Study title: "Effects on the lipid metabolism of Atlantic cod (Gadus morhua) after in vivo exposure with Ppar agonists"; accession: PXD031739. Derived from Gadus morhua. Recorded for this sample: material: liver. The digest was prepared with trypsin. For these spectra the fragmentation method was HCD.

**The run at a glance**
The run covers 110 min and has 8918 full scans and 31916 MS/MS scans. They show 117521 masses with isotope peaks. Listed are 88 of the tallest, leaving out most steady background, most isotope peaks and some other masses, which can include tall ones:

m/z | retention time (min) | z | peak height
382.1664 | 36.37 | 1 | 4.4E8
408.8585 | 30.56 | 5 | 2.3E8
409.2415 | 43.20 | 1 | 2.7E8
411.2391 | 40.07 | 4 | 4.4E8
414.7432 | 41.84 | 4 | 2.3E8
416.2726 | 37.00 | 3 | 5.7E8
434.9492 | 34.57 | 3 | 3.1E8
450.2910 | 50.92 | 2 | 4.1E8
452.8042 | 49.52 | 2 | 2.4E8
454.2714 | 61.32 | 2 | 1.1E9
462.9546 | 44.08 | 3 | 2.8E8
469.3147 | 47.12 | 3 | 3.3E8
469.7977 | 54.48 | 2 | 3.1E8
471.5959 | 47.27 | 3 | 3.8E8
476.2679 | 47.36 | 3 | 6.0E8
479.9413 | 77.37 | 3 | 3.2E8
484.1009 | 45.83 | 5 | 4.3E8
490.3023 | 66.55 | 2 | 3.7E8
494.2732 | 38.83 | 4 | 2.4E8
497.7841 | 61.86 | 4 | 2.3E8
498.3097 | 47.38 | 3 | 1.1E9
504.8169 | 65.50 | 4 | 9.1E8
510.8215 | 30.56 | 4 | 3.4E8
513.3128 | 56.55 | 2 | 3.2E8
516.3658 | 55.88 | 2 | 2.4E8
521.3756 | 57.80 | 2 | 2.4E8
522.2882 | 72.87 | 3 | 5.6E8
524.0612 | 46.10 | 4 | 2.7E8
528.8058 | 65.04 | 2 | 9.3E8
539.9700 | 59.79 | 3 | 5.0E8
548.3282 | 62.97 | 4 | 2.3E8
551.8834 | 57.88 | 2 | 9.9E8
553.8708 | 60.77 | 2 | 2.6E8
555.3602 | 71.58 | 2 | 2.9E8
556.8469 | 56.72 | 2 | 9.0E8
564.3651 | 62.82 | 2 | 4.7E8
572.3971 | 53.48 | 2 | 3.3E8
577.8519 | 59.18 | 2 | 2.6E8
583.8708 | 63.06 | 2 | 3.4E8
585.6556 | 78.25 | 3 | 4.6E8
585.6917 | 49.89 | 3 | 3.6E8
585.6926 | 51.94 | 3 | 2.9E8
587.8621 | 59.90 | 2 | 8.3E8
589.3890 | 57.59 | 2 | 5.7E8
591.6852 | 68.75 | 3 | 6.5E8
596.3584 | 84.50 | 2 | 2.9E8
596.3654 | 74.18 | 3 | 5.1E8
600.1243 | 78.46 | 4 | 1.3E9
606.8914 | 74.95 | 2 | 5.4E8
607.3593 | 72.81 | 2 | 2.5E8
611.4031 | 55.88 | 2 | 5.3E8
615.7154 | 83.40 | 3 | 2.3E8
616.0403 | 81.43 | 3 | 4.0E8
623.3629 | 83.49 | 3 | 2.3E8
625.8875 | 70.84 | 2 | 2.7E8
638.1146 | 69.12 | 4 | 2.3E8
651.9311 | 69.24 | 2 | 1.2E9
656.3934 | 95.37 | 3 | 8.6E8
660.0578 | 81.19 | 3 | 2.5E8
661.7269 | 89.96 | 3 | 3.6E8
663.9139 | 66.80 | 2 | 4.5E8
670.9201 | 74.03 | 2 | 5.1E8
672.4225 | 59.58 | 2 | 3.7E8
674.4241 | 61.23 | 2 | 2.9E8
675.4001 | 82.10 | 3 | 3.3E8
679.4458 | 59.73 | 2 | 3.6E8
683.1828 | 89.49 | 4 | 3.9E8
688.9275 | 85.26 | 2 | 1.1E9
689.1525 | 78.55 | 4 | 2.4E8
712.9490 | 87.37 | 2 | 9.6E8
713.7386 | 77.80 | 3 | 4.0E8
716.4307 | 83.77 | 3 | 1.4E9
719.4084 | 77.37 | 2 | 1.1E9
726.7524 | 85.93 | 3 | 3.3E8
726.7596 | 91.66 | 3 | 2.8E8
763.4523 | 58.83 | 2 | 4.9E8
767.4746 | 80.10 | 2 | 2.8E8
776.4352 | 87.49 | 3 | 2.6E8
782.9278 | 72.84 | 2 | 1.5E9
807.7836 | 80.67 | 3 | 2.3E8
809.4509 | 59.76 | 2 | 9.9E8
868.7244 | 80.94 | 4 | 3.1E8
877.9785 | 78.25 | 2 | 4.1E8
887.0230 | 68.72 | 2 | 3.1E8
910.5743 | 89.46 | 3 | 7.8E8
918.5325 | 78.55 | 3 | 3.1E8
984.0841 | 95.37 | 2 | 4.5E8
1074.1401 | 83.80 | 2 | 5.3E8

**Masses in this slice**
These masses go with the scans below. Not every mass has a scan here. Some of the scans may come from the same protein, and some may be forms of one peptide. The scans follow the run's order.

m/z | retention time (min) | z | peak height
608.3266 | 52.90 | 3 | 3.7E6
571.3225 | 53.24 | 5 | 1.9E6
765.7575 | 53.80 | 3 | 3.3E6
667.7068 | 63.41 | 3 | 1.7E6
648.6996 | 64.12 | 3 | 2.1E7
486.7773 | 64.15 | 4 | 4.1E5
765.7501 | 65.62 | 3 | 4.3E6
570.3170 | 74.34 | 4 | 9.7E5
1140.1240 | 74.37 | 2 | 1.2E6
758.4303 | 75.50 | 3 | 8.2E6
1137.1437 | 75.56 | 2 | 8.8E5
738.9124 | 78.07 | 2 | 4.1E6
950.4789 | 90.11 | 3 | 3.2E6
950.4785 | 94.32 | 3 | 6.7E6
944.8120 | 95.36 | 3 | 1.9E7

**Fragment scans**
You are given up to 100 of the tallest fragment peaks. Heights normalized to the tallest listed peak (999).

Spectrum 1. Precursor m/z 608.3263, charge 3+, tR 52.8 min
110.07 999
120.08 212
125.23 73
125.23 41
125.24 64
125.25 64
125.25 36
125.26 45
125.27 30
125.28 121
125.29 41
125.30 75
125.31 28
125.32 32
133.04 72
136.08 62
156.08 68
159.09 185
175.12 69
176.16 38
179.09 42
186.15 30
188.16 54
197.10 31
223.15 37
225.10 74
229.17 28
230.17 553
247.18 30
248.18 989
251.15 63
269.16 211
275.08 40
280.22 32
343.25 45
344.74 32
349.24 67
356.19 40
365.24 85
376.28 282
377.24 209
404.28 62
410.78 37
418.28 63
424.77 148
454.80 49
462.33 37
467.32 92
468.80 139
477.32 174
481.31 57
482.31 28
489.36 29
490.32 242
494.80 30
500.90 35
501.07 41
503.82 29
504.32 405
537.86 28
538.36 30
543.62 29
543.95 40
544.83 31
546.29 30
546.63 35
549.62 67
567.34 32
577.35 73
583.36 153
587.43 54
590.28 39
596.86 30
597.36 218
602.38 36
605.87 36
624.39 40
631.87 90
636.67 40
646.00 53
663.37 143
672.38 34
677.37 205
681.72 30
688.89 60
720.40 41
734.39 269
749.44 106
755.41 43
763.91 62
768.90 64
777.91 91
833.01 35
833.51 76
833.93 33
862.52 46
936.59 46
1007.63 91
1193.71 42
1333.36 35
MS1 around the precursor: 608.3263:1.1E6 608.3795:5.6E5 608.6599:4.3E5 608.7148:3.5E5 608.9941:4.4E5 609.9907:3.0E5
Top candidate: [+229.1629]-K[+229.1629]TFTAWC[+57.0215]NSHL (99%)
Source protein: Alpha-actinin-4 (A0A8C5FLL9)
Explained peaks:
  110.07 immonium H
  120.08 immonium F
  133.04 immonium C(cam)
  159.09 immonium W
  230.17 cleaved tag
  251.15 y2-H2O
  269.16 y2
  344.74 b2++
  356.19 y3
  418.28 b3++
  468.80 b4++
  504.32 b5++
  587.43 b1
  597.36 b6++
  677.37 b7++
  734.39 b8++
  768.90 b9-H2O++
  777.91 b9++
  936.59 b4
  1007.63 b5
  1193.71 b6

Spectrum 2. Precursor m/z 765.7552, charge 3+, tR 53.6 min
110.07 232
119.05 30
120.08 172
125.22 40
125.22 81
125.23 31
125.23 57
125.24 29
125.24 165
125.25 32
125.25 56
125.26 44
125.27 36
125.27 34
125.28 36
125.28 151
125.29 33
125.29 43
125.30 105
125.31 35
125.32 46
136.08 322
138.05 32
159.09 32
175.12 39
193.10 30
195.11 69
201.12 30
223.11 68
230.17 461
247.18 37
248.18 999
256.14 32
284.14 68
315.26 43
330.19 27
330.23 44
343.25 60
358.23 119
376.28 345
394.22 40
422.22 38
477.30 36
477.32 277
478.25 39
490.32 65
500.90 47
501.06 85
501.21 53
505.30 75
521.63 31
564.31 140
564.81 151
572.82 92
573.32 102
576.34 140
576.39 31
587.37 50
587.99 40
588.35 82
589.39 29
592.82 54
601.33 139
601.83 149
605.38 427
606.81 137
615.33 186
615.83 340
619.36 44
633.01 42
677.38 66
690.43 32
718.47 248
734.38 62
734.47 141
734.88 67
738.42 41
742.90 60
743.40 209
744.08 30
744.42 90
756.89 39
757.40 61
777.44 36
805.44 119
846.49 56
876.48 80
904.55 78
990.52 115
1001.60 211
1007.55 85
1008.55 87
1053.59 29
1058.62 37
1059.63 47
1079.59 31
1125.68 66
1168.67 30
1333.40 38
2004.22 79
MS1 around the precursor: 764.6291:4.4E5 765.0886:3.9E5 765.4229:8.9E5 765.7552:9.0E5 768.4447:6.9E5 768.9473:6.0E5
Top candidate: [+229.1629]-QFATQANM[+15.9949]VGPWIQTK[+229.1629] at M+1 (99%)
Source protein: Alpha-actinin-4 (A0A8C5FLL9)
Explained peaks:
  120.08 immonium F
  159.09 immonium W
  230.17 cleaved tag
  330.23 a1
  358.23 b1
  376.28 y1
  477.30 a2
  477.32 y2
  505.30 b2
  576.34 b3
  587.37 y3-H2O
  588.35 y3-NH3
  605.38 y3
  677.38 b4
  718.47 y4
  744.08 parent-CH4SO+++
  744.42 parent-CH4SO+++ iso1
  777.44 a5
  805.44 b5
  876.48 b6
  904.55 y5
  990.52 b7
  1001.60 y6
  1058.62 y7
  1059.63 y7 iso1

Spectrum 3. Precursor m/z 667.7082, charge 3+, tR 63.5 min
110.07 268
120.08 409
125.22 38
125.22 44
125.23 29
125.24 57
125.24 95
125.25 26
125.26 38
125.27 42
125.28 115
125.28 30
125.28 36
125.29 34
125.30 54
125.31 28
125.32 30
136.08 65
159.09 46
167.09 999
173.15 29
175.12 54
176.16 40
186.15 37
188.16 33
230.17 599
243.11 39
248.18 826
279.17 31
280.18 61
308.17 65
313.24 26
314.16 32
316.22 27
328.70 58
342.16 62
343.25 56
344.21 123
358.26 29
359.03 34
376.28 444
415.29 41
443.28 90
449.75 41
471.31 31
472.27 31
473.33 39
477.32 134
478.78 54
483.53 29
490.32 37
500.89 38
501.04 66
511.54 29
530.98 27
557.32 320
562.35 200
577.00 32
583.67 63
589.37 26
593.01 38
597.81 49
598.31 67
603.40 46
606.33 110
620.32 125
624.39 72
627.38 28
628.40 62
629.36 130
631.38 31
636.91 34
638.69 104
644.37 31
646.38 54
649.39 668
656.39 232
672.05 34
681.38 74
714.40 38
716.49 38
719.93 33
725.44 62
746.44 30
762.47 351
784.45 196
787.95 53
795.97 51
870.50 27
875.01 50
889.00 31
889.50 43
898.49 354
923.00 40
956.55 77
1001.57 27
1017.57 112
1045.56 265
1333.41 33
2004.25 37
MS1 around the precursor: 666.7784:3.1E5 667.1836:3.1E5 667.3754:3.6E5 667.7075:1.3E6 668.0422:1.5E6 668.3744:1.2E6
Top candidate: [+229.1629]-NVNVQNFH[+57.0215]ISWK[+229.1629] (90%)
Source protein: Alpha-actinin-4 (A0A8C5FLL9)
Explained peaks:
  110.07 immonium H
  120.08 immonium F
  159.09 immonium W
  230.17 cleaved tag
  243.11 int(QN)
  280.18 int(H[+57.0215]I-CO)
  308.17 int(H[+57.0215]I)
  314.16 int(FH[+57.0215]-CO)
  316.22 a1
  342.16 int(FH[+57.0215])
  344.21 b1
  358.26 y1-H2O
  376.28 y1
  415.29 a2
  443.28 b2
  478.78 y5++
  557.32 b3
  562.35 y2
  620.32 b8++
  628.40 a4
  631.38 y3-H2O
  649.39 y3
  656.39 b4
  762.47 y4
  784.45 b5
  870.50 a6
  898.49 b6
  956.55 y5
  1017.57 a7
  1045.56 b7

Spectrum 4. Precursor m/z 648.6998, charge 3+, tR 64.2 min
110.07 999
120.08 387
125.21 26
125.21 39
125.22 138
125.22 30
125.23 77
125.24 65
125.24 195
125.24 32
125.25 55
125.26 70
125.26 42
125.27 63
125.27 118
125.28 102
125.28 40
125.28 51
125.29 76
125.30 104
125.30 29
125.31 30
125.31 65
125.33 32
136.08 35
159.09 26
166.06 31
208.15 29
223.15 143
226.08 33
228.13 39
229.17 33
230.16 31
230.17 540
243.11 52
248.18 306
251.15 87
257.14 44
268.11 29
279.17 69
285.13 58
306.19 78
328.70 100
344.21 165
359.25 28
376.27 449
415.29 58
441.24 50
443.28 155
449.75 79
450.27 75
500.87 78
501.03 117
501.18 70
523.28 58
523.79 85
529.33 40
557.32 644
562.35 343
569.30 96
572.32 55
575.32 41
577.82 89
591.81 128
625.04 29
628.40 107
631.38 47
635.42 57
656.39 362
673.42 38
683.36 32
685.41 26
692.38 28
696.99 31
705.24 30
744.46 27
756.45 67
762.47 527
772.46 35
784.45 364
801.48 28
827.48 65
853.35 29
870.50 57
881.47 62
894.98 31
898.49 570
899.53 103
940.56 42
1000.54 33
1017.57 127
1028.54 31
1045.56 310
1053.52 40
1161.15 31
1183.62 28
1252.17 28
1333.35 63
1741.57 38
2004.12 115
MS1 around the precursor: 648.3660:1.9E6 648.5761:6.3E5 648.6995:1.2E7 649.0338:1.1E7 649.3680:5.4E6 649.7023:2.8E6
Compared with scan 3, this peptide measures about 57.03 Da lighter. Recurring here: that scan's b3, b4, b5, b6, b7, y1, y2 and y4. Shifted by that mass, divided by the ion's charge: that scan's b8++ to 591.81, y5 to 899.53, y5++ to 450.27.
Top candidate: [+229.1629]-NVNVQNFHISWK[+229.1629] (99%)
Source protein: Alpha-actinin-4 (A0A8C5FLL9)
Explained peaks:
  110.07 immonium H
  120.08 immonium F
  159.09 immonium W
  223.15 int(HI-CO)
  228.13 int(VQ)
  230.17 cleaved tag
  243.11 int(QN)
  251.15 int(HI)
  257.14 int(FH-CO)
  285.13 int(FH)
  344.21 b1
  359.25 y1-NH3
  376.27 y1
  415.29 a2
  443.28 b2
  450.27 y5++
  529.33 a3
  557.32 b3
  562.35 y2
  591.81 b8++
  628.40 a4
  631.38 y3-H2O
  656.39 b4
  683.36 b10-NH3++
  744.46 y4-H2O
  756.45 a5
  762.47 y4
  784.45 b5
  870.50 a6
  881.47 b6-NH3
  898.49 b6
  899.53 y5
  1017.57 a7
  1028.54 b7-NH3
  1045.56 b7

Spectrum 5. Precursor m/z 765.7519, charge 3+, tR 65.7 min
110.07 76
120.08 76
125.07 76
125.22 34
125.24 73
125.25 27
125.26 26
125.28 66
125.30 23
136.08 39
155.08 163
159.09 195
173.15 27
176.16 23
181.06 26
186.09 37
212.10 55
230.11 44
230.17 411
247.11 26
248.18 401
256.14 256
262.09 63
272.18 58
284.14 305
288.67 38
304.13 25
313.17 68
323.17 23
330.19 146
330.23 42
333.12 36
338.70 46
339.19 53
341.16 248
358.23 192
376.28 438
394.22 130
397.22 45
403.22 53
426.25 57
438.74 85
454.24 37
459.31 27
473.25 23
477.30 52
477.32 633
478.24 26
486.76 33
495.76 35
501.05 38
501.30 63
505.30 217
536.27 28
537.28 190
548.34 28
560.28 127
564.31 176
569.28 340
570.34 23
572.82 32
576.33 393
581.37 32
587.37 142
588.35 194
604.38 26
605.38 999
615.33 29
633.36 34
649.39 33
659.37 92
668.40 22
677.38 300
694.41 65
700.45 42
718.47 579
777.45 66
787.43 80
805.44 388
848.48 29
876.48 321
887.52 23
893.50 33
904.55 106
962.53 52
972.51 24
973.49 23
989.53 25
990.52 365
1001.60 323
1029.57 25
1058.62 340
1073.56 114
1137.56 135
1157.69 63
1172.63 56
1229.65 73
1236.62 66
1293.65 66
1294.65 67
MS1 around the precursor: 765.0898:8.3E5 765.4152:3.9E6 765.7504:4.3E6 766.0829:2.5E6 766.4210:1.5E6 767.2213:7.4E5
Top candidate: [+229.1629]-QFATQANM[+15.9949]VGPWIQTK[+229.1629] at M+1 (99%)
Source protein: Alpha-actinin-4 (A0A8C5FLL9)
Explained peaks:
  120.08 immonium F
  155.08 int(GP)
  159.09 immonium W
  186.09 int(AN)
  212.10 int(TQ-H2O)
  230.11 int(TQ)
  230.17 cleaved tag
  247.11 int(M[+15.9949]V)
  256.14 int(PW-CO)
  262.09 int(NM[+15.9949])
  284.14 int(PW)
  304.13 int(M[+15.9949]VG)
  330.23 a1
  333.12 int(ANM[+15.9949])
  341.16 int(GPW)
  358.23 b1
  376.28 y1
  397.22 int(PWI)
  454.24 int(GPWI)
  459.31 y2-H2O
  477.30 a2
  477.32 y2
  501.30 y6++
  505.30 b2
  548.34 a3
  570.34 y8-H2O++
  576.33 b3
  587.37 y3-H2O
  588.35 y3-NH3
  605.38 y3
  649.39 a4
  659.37 b4-H2O
  677.38 b4
  700.45 y4-H2O
  718.47 y4
  777.45 a5
  787.43 b5-H2O
  805.44 b5
  848.48 a6
  876.48 b6
  887.52 y5-NH3
  904.55 y5
  962.53 a7
  972.51 b7-H2O
  973.49 b7-NH3
  990.52 b7
  1001.60 y6
  1058.62 y7
  1073.56 b8-CH4SO
  1137.56 b8
  1157.69 y8
  1172.63 b9-CH4SO
  1229.65 b10-CH4SO
  1236.62 b9
  1293.65 b10
  1294.65 b10 iso1

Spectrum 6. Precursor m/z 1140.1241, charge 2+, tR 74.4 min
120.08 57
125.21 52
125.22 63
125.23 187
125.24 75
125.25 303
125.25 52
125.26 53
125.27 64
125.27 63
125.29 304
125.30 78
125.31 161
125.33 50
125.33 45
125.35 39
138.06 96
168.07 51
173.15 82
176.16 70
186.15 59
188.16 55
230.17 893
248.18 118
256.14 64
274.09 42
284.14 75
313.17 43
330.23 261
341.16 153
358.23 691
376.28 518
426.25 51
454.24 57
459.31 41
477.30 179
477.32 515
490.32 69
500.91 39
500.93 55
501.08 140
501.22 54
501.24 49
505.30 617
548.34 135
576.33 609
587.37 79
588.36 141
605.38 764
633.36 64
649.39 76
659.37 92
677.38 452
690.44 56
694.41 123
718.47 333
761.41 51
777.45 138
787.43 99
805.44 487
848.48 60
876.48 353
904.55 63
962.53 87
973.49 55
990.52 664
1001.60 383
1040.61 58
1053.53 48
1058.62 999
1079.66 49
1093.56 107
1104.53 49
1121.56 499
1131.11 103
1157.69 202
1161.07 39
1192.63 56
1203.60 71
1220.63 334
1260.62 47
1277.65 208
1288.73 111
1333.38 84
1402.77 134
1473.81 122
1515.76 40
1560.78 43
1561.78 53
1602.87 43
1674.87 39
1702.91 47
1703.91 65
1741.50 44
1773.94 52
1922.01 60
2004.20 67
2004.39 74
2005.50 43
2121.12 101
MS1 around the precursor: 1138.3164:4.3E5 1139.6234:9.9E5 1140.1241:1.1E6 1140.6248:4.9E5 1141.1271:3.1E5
Top candidate: [+229.1629]-QFATQANMVGPWIQTK[+229.1629] at M+1 (99%)
Source protein: Alpha-actinin-4 (A0A8C5FLL9)
Explained peaks:
  120.08 immonium F
  230.17 cleaved tag
  256.14 int(PW-CO)
  284.14 int(PW)
  330.23 a1
  341.16 int(GPW)
  358.23 b1
  376.28 y1
  454.24 int(GPWI)
  459.31 y2-H2O
  477.30 a2
  477.32 y2
  505.30 b2
  548.34 a3
  576.33 b3
  587.37 y3-H2O
  588.36 y3-NH3
  605.38 y3
  649.39 a4
  659.37 b4-H2O
  677.38 b4
  718.47 y4
  777.45 a5
  787.43 b5-H2O
  805.44 b5
  848.48 a6
  876.48 b6
  904.55 y5
  962.53 a7
  973.49 b7-NH3
  990.52 b7
  1001.60 y6
  1040.61 y7-H2O
  1058.62 y7
  1093.56 a8
  1104.53 b8-NH3
  1121.56 b8
  1131.11 parent-NH3++
  1157.69 y8
  1192.63 a9
  1203.60 b9-NH3
  1220.63 b9
  1260.62 b10-NH3
  1277.65 b10
  1288.73 y9
  1402.77 y10
  1473.81 y11
  1560.78 b12
  1561.78 b12 iso1
  1702.91 y13
  1703.91 y13 iso1
  1773.94 y14

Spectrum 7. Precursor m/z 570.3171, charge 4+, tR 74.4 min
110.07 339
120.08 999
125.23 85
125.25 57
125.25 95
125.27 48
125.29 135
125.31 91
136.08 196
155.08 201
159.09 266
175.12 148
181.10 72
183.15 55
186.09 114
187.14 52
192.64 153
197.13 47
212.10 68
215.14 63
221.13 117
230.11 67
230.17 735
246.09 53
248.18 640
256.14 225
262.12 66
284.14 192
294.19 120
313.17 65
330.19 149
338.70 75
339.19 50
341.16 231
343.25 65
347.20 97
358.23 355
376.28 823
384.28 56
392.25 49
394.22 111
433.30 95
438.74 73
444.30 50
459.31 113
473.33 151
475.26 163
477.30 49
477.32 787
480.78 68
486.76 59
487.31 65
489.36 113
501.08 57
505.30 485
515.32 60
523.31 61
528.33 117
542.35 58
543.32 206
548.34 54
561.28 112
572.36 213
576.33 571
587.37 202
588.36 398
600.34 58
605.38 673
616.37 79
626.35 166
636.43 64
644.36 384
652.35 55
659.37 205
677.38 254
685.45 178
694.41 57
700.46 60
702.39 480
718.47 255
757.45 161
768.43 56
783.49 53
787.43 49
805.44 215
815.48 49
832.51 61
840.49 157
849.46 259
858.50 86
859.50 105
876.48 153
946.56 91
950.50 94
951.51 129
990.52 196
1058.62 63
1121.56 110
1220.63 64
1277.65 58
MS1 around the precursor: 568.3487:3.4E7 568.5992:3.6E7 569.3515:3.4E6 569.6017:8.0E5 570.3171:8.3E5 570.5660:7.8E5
Top candidate: [+229.1629]-QFATQANMVGPWIQTK[+229.1629] (99%)
Source protein: Alpha-actinin-4 (A0A8C5FLL9)
Explained peaks:
  120.08 immonium F
  155.08 int(GP)
  159.09 immonium W
  186.09 int(AN)
  212.10 int(TQ-H2O)
  230.11 int(TQ)
  230.17 cleaved tag
  246.09 int(NM)
  256.14 int(PW-CO)
  284.14 int(PW)
  294.19 y3-H2O++
  341.16 int(GPW)
  358.23 b1
  376.28 y1
  459.31 y2-H2O
  477.30 a2
  477.32 y2
  505.30 b2
  548.34 a3
  576.33 b3
  587.37 y3-H2O
  588.36 y3-NH3
  605.38 y3
  659.37 b4-H2O
  677.38 b4
  700.46 y4-H2O
  718.47 y4
  787.43 b5-H2O
  805.44 b5
  876.48 b6
  990.52 b7
  1058.62 y7
  1121.56 b8
  1220.63 b9
  1277.65 b10

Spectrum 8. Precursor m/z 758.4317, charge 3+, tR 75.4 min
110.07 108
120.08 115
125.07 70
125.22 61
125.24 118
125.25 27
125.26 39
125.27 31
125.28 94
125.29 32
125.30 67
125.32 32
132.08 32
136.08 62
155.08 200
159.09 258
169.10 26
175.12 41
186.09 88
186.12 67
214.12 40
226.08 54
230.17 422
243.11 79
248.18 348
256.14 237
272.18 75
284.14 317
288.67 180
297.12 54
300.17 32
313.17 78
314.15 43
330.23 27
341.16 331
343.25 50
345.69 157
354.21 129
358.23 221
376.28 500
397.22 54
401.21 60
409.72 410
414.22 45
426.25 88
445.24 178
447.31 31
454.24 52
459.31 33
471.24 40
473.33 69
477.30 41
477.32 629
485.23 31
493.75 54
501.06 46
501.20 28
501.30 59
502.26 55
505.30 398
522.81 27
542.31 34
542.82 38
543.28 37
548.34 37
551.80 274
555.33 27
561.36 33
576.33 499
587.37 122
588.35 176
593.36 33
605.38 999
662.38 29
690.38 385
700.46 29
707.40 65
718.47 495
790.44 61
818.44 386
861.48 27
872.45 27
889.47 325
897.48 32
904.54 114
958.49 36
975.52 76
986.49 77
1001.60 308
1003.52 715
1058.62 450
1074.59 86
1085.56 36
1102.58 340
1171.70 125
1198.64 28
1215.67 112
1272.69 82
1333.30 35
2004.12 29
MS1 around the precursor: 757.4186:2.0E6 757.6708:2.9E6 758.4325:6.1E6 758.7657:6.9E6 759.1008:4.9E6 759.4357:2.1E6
Top candidate: [+229.1629]-QFANQANVIGPWIQTK[+229.1629] (99%)
Source protein: a variant or close relative of Alpha-actinin-4 (A0A8C5FLL9)
Explained peaks:
  120.08 immonium F
  155.08 int(GP)
  159.09 immonium W
  186.09 int(AN)
  186.12 int(NV-CO)
  214.12 int(NV)
  230.17 cleaved tag
  243.11 int(NQ)
  256.14 int(PW-CO)
  272.18 int(WI-CO)
  284.14 int(PW)
  300.17 int(WI)
  314.15 int(ANQ)
  330.23 a1
  341.16 int(GPW)
  358.23 b1
  376.28 y1
  397.22 int(PWI)
  454.24 int(IGPW)
  459.31 y2-H2O
  477.30 a2
  477.32 y2
  501.30 y6++
  505.30 b2
  548.34 a3
  576.33 b3
  587.37 y3-H2O
  588.35 y3-NH3
  605.38 y3
  662.38 a4
  690.38 b4
  700.46 y4-H2O
  718.47 y4
  790.44 a5
  818.44 b5
  861.48 a6
  872.45 b6-NH3
  889.47 b6
  904.54 y5
  975.52 a7
  986.49 b7-NH3
  1001.60 y6
  1003.52 b7
  1058.62 y7
  1074.59 a8
  1085.56 b8-NH3
  1102.58 b8
  1171.70 y8
  1198.64 b9-NH3
  1215.67 b9
  1272.69 b10

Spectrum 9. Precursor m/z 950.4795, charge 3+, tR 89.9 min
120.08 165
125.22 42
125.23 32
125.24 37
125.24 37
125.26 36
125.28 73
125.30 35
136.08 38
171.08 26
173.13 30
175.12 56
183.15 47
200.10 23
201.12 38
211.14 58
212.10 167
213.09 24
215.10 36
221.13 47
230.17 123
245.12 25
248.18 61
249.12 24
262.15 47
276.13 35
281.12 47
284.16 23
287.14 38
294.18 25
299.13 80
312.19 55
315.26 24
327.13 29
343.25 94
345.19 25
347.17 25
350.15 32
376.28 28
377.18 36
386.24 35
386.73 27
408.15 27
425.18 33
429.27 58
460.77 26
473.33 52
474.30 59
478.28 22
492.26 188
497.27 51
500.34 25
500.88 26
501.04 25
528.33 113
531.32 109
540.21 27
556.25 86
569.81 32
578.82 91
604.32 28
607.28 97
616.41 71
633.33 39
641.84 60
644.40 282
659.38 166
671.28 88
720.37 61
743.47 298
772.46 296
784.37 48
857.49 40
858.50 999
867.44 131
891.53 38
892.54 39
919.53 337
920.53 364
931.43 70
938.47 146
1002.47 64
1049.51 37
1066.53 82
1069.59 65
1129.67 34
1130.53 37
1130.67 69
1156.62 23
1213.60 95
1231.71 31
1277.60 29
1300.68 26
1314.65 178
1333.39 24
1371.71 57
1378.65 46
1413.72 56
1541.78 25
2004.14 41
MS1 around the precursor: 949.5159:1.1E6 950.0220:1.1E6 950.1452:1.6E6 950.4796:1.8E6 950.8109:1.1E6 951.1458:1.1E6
Top candidate: [+229.1629]-IMGIVDPNSSGAVTFQAFIDFM[+15.9949]SR at M+1 (99%)
Source protein: Alpha-actinin-4 (A0A8C5FLL9)
Explained peaks:
  120.08 immonium F
  175.12 y1
  230.17 cleaved tag
  245.12 y2-NH3
  262.15 y2
  281.12 int(PNS-H2O)
  299.13 int(PNS)
  315.26 a1
  327.13 int(DPN)
  343.25 b1
  345.19 y3-CH4SO
  347.17 int(FQA)
  377.18 int(TFQ)
  474.30 b2
  492.26 y4-CH4SO
  531.32 b3
  556.25 y4
  607.28 y5-CH4SO
  616.41 a4
  644.40 b4
  671.28 y5
  720.37 y6-CH4SO
  743.47 b5
  784.37 y6
  858.50 b6
  867.44 y7-CH4SO
  931.43 y7
  938.47 y8-CH4SO
  1002.47 y8
  1066.53 y9-CH4SO
  1069.59 b8
  1130.53 y9
  1156.62 b9
  1213.60 y10-CH4SO
  1277.60 y10
  1300.68 b11
  1314.65 y11-CH4SO
  1371.71 b12
  1378.65 y11
  1413.72 y12-CH4SO
  1541.78 y14-CH4SO

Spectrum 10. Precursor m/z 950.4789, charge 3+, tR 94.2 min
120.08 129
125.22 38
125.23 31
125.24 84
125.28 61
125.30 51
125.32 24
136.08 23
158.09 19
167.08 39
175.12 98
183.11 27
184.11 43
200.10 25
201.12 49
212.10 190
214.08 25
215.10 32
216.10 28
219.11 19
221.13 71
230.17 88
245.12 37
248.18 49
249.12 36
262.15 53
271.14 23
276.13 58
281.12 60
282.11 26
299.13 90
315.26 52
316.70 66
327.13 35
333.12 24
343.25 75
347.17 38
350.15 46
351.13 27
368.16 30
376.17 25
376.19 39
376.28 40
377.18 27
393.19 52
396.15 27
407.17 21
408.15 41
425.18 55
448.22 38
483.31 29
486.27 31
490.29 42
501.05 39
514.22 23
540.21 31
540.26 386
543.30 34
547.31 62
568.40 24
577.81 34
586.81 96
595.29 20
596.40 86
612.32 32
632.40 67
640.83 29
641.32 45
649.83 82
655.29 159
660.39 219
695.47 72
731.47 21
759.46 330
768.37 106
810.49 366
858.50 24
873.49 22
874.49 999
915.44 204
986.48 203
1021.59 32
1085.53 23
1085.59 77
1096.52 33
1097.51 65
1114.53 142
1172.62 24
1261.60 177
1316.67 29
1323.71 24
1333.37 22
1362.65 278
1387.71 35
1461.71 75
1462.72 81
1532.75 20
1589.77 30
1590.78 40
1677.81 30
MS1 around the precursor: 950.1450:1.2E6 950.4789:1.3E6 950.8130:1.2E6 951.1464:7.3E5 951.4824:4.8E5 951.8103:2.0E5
Top candidate: [+229.1629]-IM[+15.9949]GIVDPNSSGAVTFQAFIDFMSR at M+1 (99%)
Source protein: Alpha-actinin-4 (A0A8C5FLL9)
Explained peaks:
  120.08 immonium F
  158.09 y1-NH3
  175.12 y1
  183.11 int(VT-H2O)
  184.11 int(PN-CO)
  200.10 int(QA)
  201.12 int(VT)
  212.10 int(PN)
  215.10 int(VD)
  216.10 int(SGA)
  219.11 int(AF)
  221.13 int(TF-CO)
  230.17 cleaved tag
  245.12 y2-NH3
  249.12 int(TF)
  262.15 y2
  276.13 int(FQ)
  281.12 int(PNS-H2O)
  299.13 int(PNS)
  315.26 a1
  327.13 int(DPN)
  343.25 b1
  347.17 int(FQA)
  376.17 y3-NH3
  376.19 int(FID)
  377.18 int(TFQ)
  393.19 y3
  448.22 int(TFQA)
  483.31 b3-CH4SO
  490.29 b2
  514.22 int(PNSSGA)
  540.26 y4
  547.31 b3
  596.40 b4-CH4SO
  632.40 a4
  655.29 y5
  660.39 b4
  695.47 b5-CH4SO
  731.47 a5
  759.46 b5
  768.37 y6
  810.49 b6-CH4SO
  874.49 b6
  915.44 y7
  986.48 y8
  1021.59 b8-CH4SO
  1085.59 b8
  1096.52 y9-H2O
  1097.51 y9-NH3
  1114.53 y9
  1172.62 b9
  1261.60 y10
  1316.67 b11
  1323.71 b12-CH4SO
  1362.65 y11
  1387.71 b12
  1461.71 y12
  1462.72 y12 iso1
  1532.75 y13
  1589.77 y14
  1590.78 y14 iso1

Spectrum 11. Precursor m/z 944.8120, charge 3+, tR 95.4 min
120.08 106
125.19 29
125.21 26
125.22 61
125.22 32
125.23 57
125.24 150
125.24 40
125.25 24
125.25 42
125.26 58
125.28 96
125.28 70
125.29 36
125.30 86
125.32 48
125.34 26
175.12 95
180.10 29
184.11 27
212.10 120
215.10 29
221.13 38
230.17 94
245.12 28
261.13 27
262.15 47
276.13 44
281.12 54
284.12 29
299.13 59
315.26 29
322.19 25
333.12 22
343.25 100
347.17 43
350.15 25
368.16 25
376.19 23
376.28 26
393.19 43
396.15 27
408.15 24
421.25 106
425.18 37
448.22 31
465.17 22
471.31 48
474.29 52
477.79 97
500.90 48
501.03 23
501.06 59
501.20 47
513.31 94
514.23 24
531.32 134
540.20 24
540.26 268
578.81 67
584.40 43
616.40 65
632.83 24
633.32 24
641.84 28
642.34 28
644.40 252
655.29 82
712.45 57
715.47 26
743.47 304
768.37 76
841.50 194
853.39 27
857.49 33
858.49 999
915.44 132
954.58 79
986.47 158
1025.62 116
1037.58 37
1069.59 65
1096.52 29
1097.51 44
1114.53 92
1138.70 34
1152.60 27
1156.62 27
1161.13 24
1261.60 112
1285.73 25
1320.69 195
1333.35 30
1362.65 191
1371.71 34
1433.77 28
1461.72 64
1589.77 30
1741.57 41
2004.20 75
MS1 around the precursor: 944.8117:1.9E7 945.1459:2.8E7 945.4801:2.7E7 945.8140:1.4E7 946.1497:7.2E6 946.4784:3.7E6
Top candidate: [+229.1629]-IMGIVDPNSSGAVTFQAFIDFMSR (99%)
Source protein: Alpha-actinin-4 (A0A8C5FLL9)
Explained peaks:
  120.08 immonium F
  175.12 y1
  184.11 int(PN-CO)
  212.10 int(PN)
  215.10 int(VD)
  230.17 cleaved tag
  245.12 y2-NH3
  262.15 y2
  276.13 int(FQ)
  281.12 int(PNS-H2O)
  299.13 int(PNS)
  315.26 a1
  343.25 b1
  347.17 int(FQA)
  376.19 int(FID)
  393.19 y3
  448.22 int(TFQA)
  474.29 b2
  514.23 int(PNSSGA)
  531.32 b3
  540.26 y4
  616.40 a4
  644.40 b4
  655.29 y5
  715.47 a5
  743.47 b5
  768.37 y6
  858.49 b6
  915.44 y7
  986.47 y8
  1069.59 b8
  1096.52 y9-H2O
  1097.51 y9-NH3
  1114.53 y9
  1156.62 b9
  1261.60 y10
  1362.65 y11
  1371.71 b12
  1461.72 y12
  1589.77 y14

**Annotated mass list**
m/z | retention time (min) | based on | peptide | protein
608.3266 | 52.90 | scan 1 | [+229.1629]-K[+229.1629]TFTAWC[+57.0215]NSHL | Alpha-actinin-4 (A0A8C5FLL9)
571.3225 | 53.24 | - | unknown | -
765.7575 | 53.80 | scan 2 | [+229.1629]-QFATQANM[+15.9949]VGPWIQTK[+229.1629] at M+1 | Alpha-actinin-4 (A0A8C5FLL9)
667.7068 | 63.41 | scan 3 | [+229.1629]-NVNVQNFH[+57.0215]ISWK[+229.1629] | Alpha-actinin-4 (A0A8C5FLL9)
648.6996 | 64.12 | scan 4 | [+229.1629]-NVNVQNFHISWK[+229.1629] | Alpha-actinin-4 (A0A8C5FLL9)
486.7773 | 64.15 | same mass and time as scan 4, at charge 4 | [+229.1629]-NVNVQNFHISWK[+229.1629] | Alpha-actinin-4 (A0A8C5FLL9)
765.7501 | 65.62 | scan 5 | [+229.1629]-QFATQANM[+15.9949]VGPWIQTK[+229.1629] at M+1 | Alpha-actinin-4 (A0A8C5FLL9)
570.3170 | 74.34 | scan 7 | [+229.1629]-QFATQANMVGPWIQTK[+229.1629] | Alpha-actinin-4 (A0A8C5FLL9)
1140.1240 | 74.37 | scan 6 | [+229.1629]-QFATQANMVGPWIQTK[+229.1629] at M+1 | Alpha-actinin-4 (A0A8C5FLL9)
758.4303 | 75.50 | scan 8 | [+229.1629]-QFANQANVIGPWIQTK[+229.1629] | a variant or close relative of Alpha-actinin-4 (A0A8C5FLL9)
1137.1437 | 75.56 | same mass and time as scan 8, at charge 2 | [+229.1629]-QFANQANVIGPWIQTK[+229.1629] | a variant or close relative of Alpha-actinin-4 (A0A8C5FLL9)
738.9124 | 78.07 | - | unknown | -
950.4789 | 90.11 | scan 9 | [+229.1629]-IMGIVDPNSSGAVTFQAFIDFM[+15.9949]SR at M+1 | Alpha-actinin-4 (A0A8C5FLL9)
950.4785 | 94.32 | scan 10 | [+229.1629]-IM[+15.9949]GIVDPNSSGAVTFQAFIDFMSR at M+1 | Alpha-actinin-4 (A0A8C5FLL9)
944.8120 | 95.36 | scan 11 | [+229.1629]-IMGIVDPNSSGAVTFQAFIDFMSR | Alpha-actinin-4 (A0A8C5FLL9)

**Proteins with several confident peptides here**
- Scans 1, 2, 3, 4, 5, 6, 7, 8, 9, 10 and 11: 5 peptides of Alpha-actinin-4 (A0A8C5FLL9) or of its close relatives.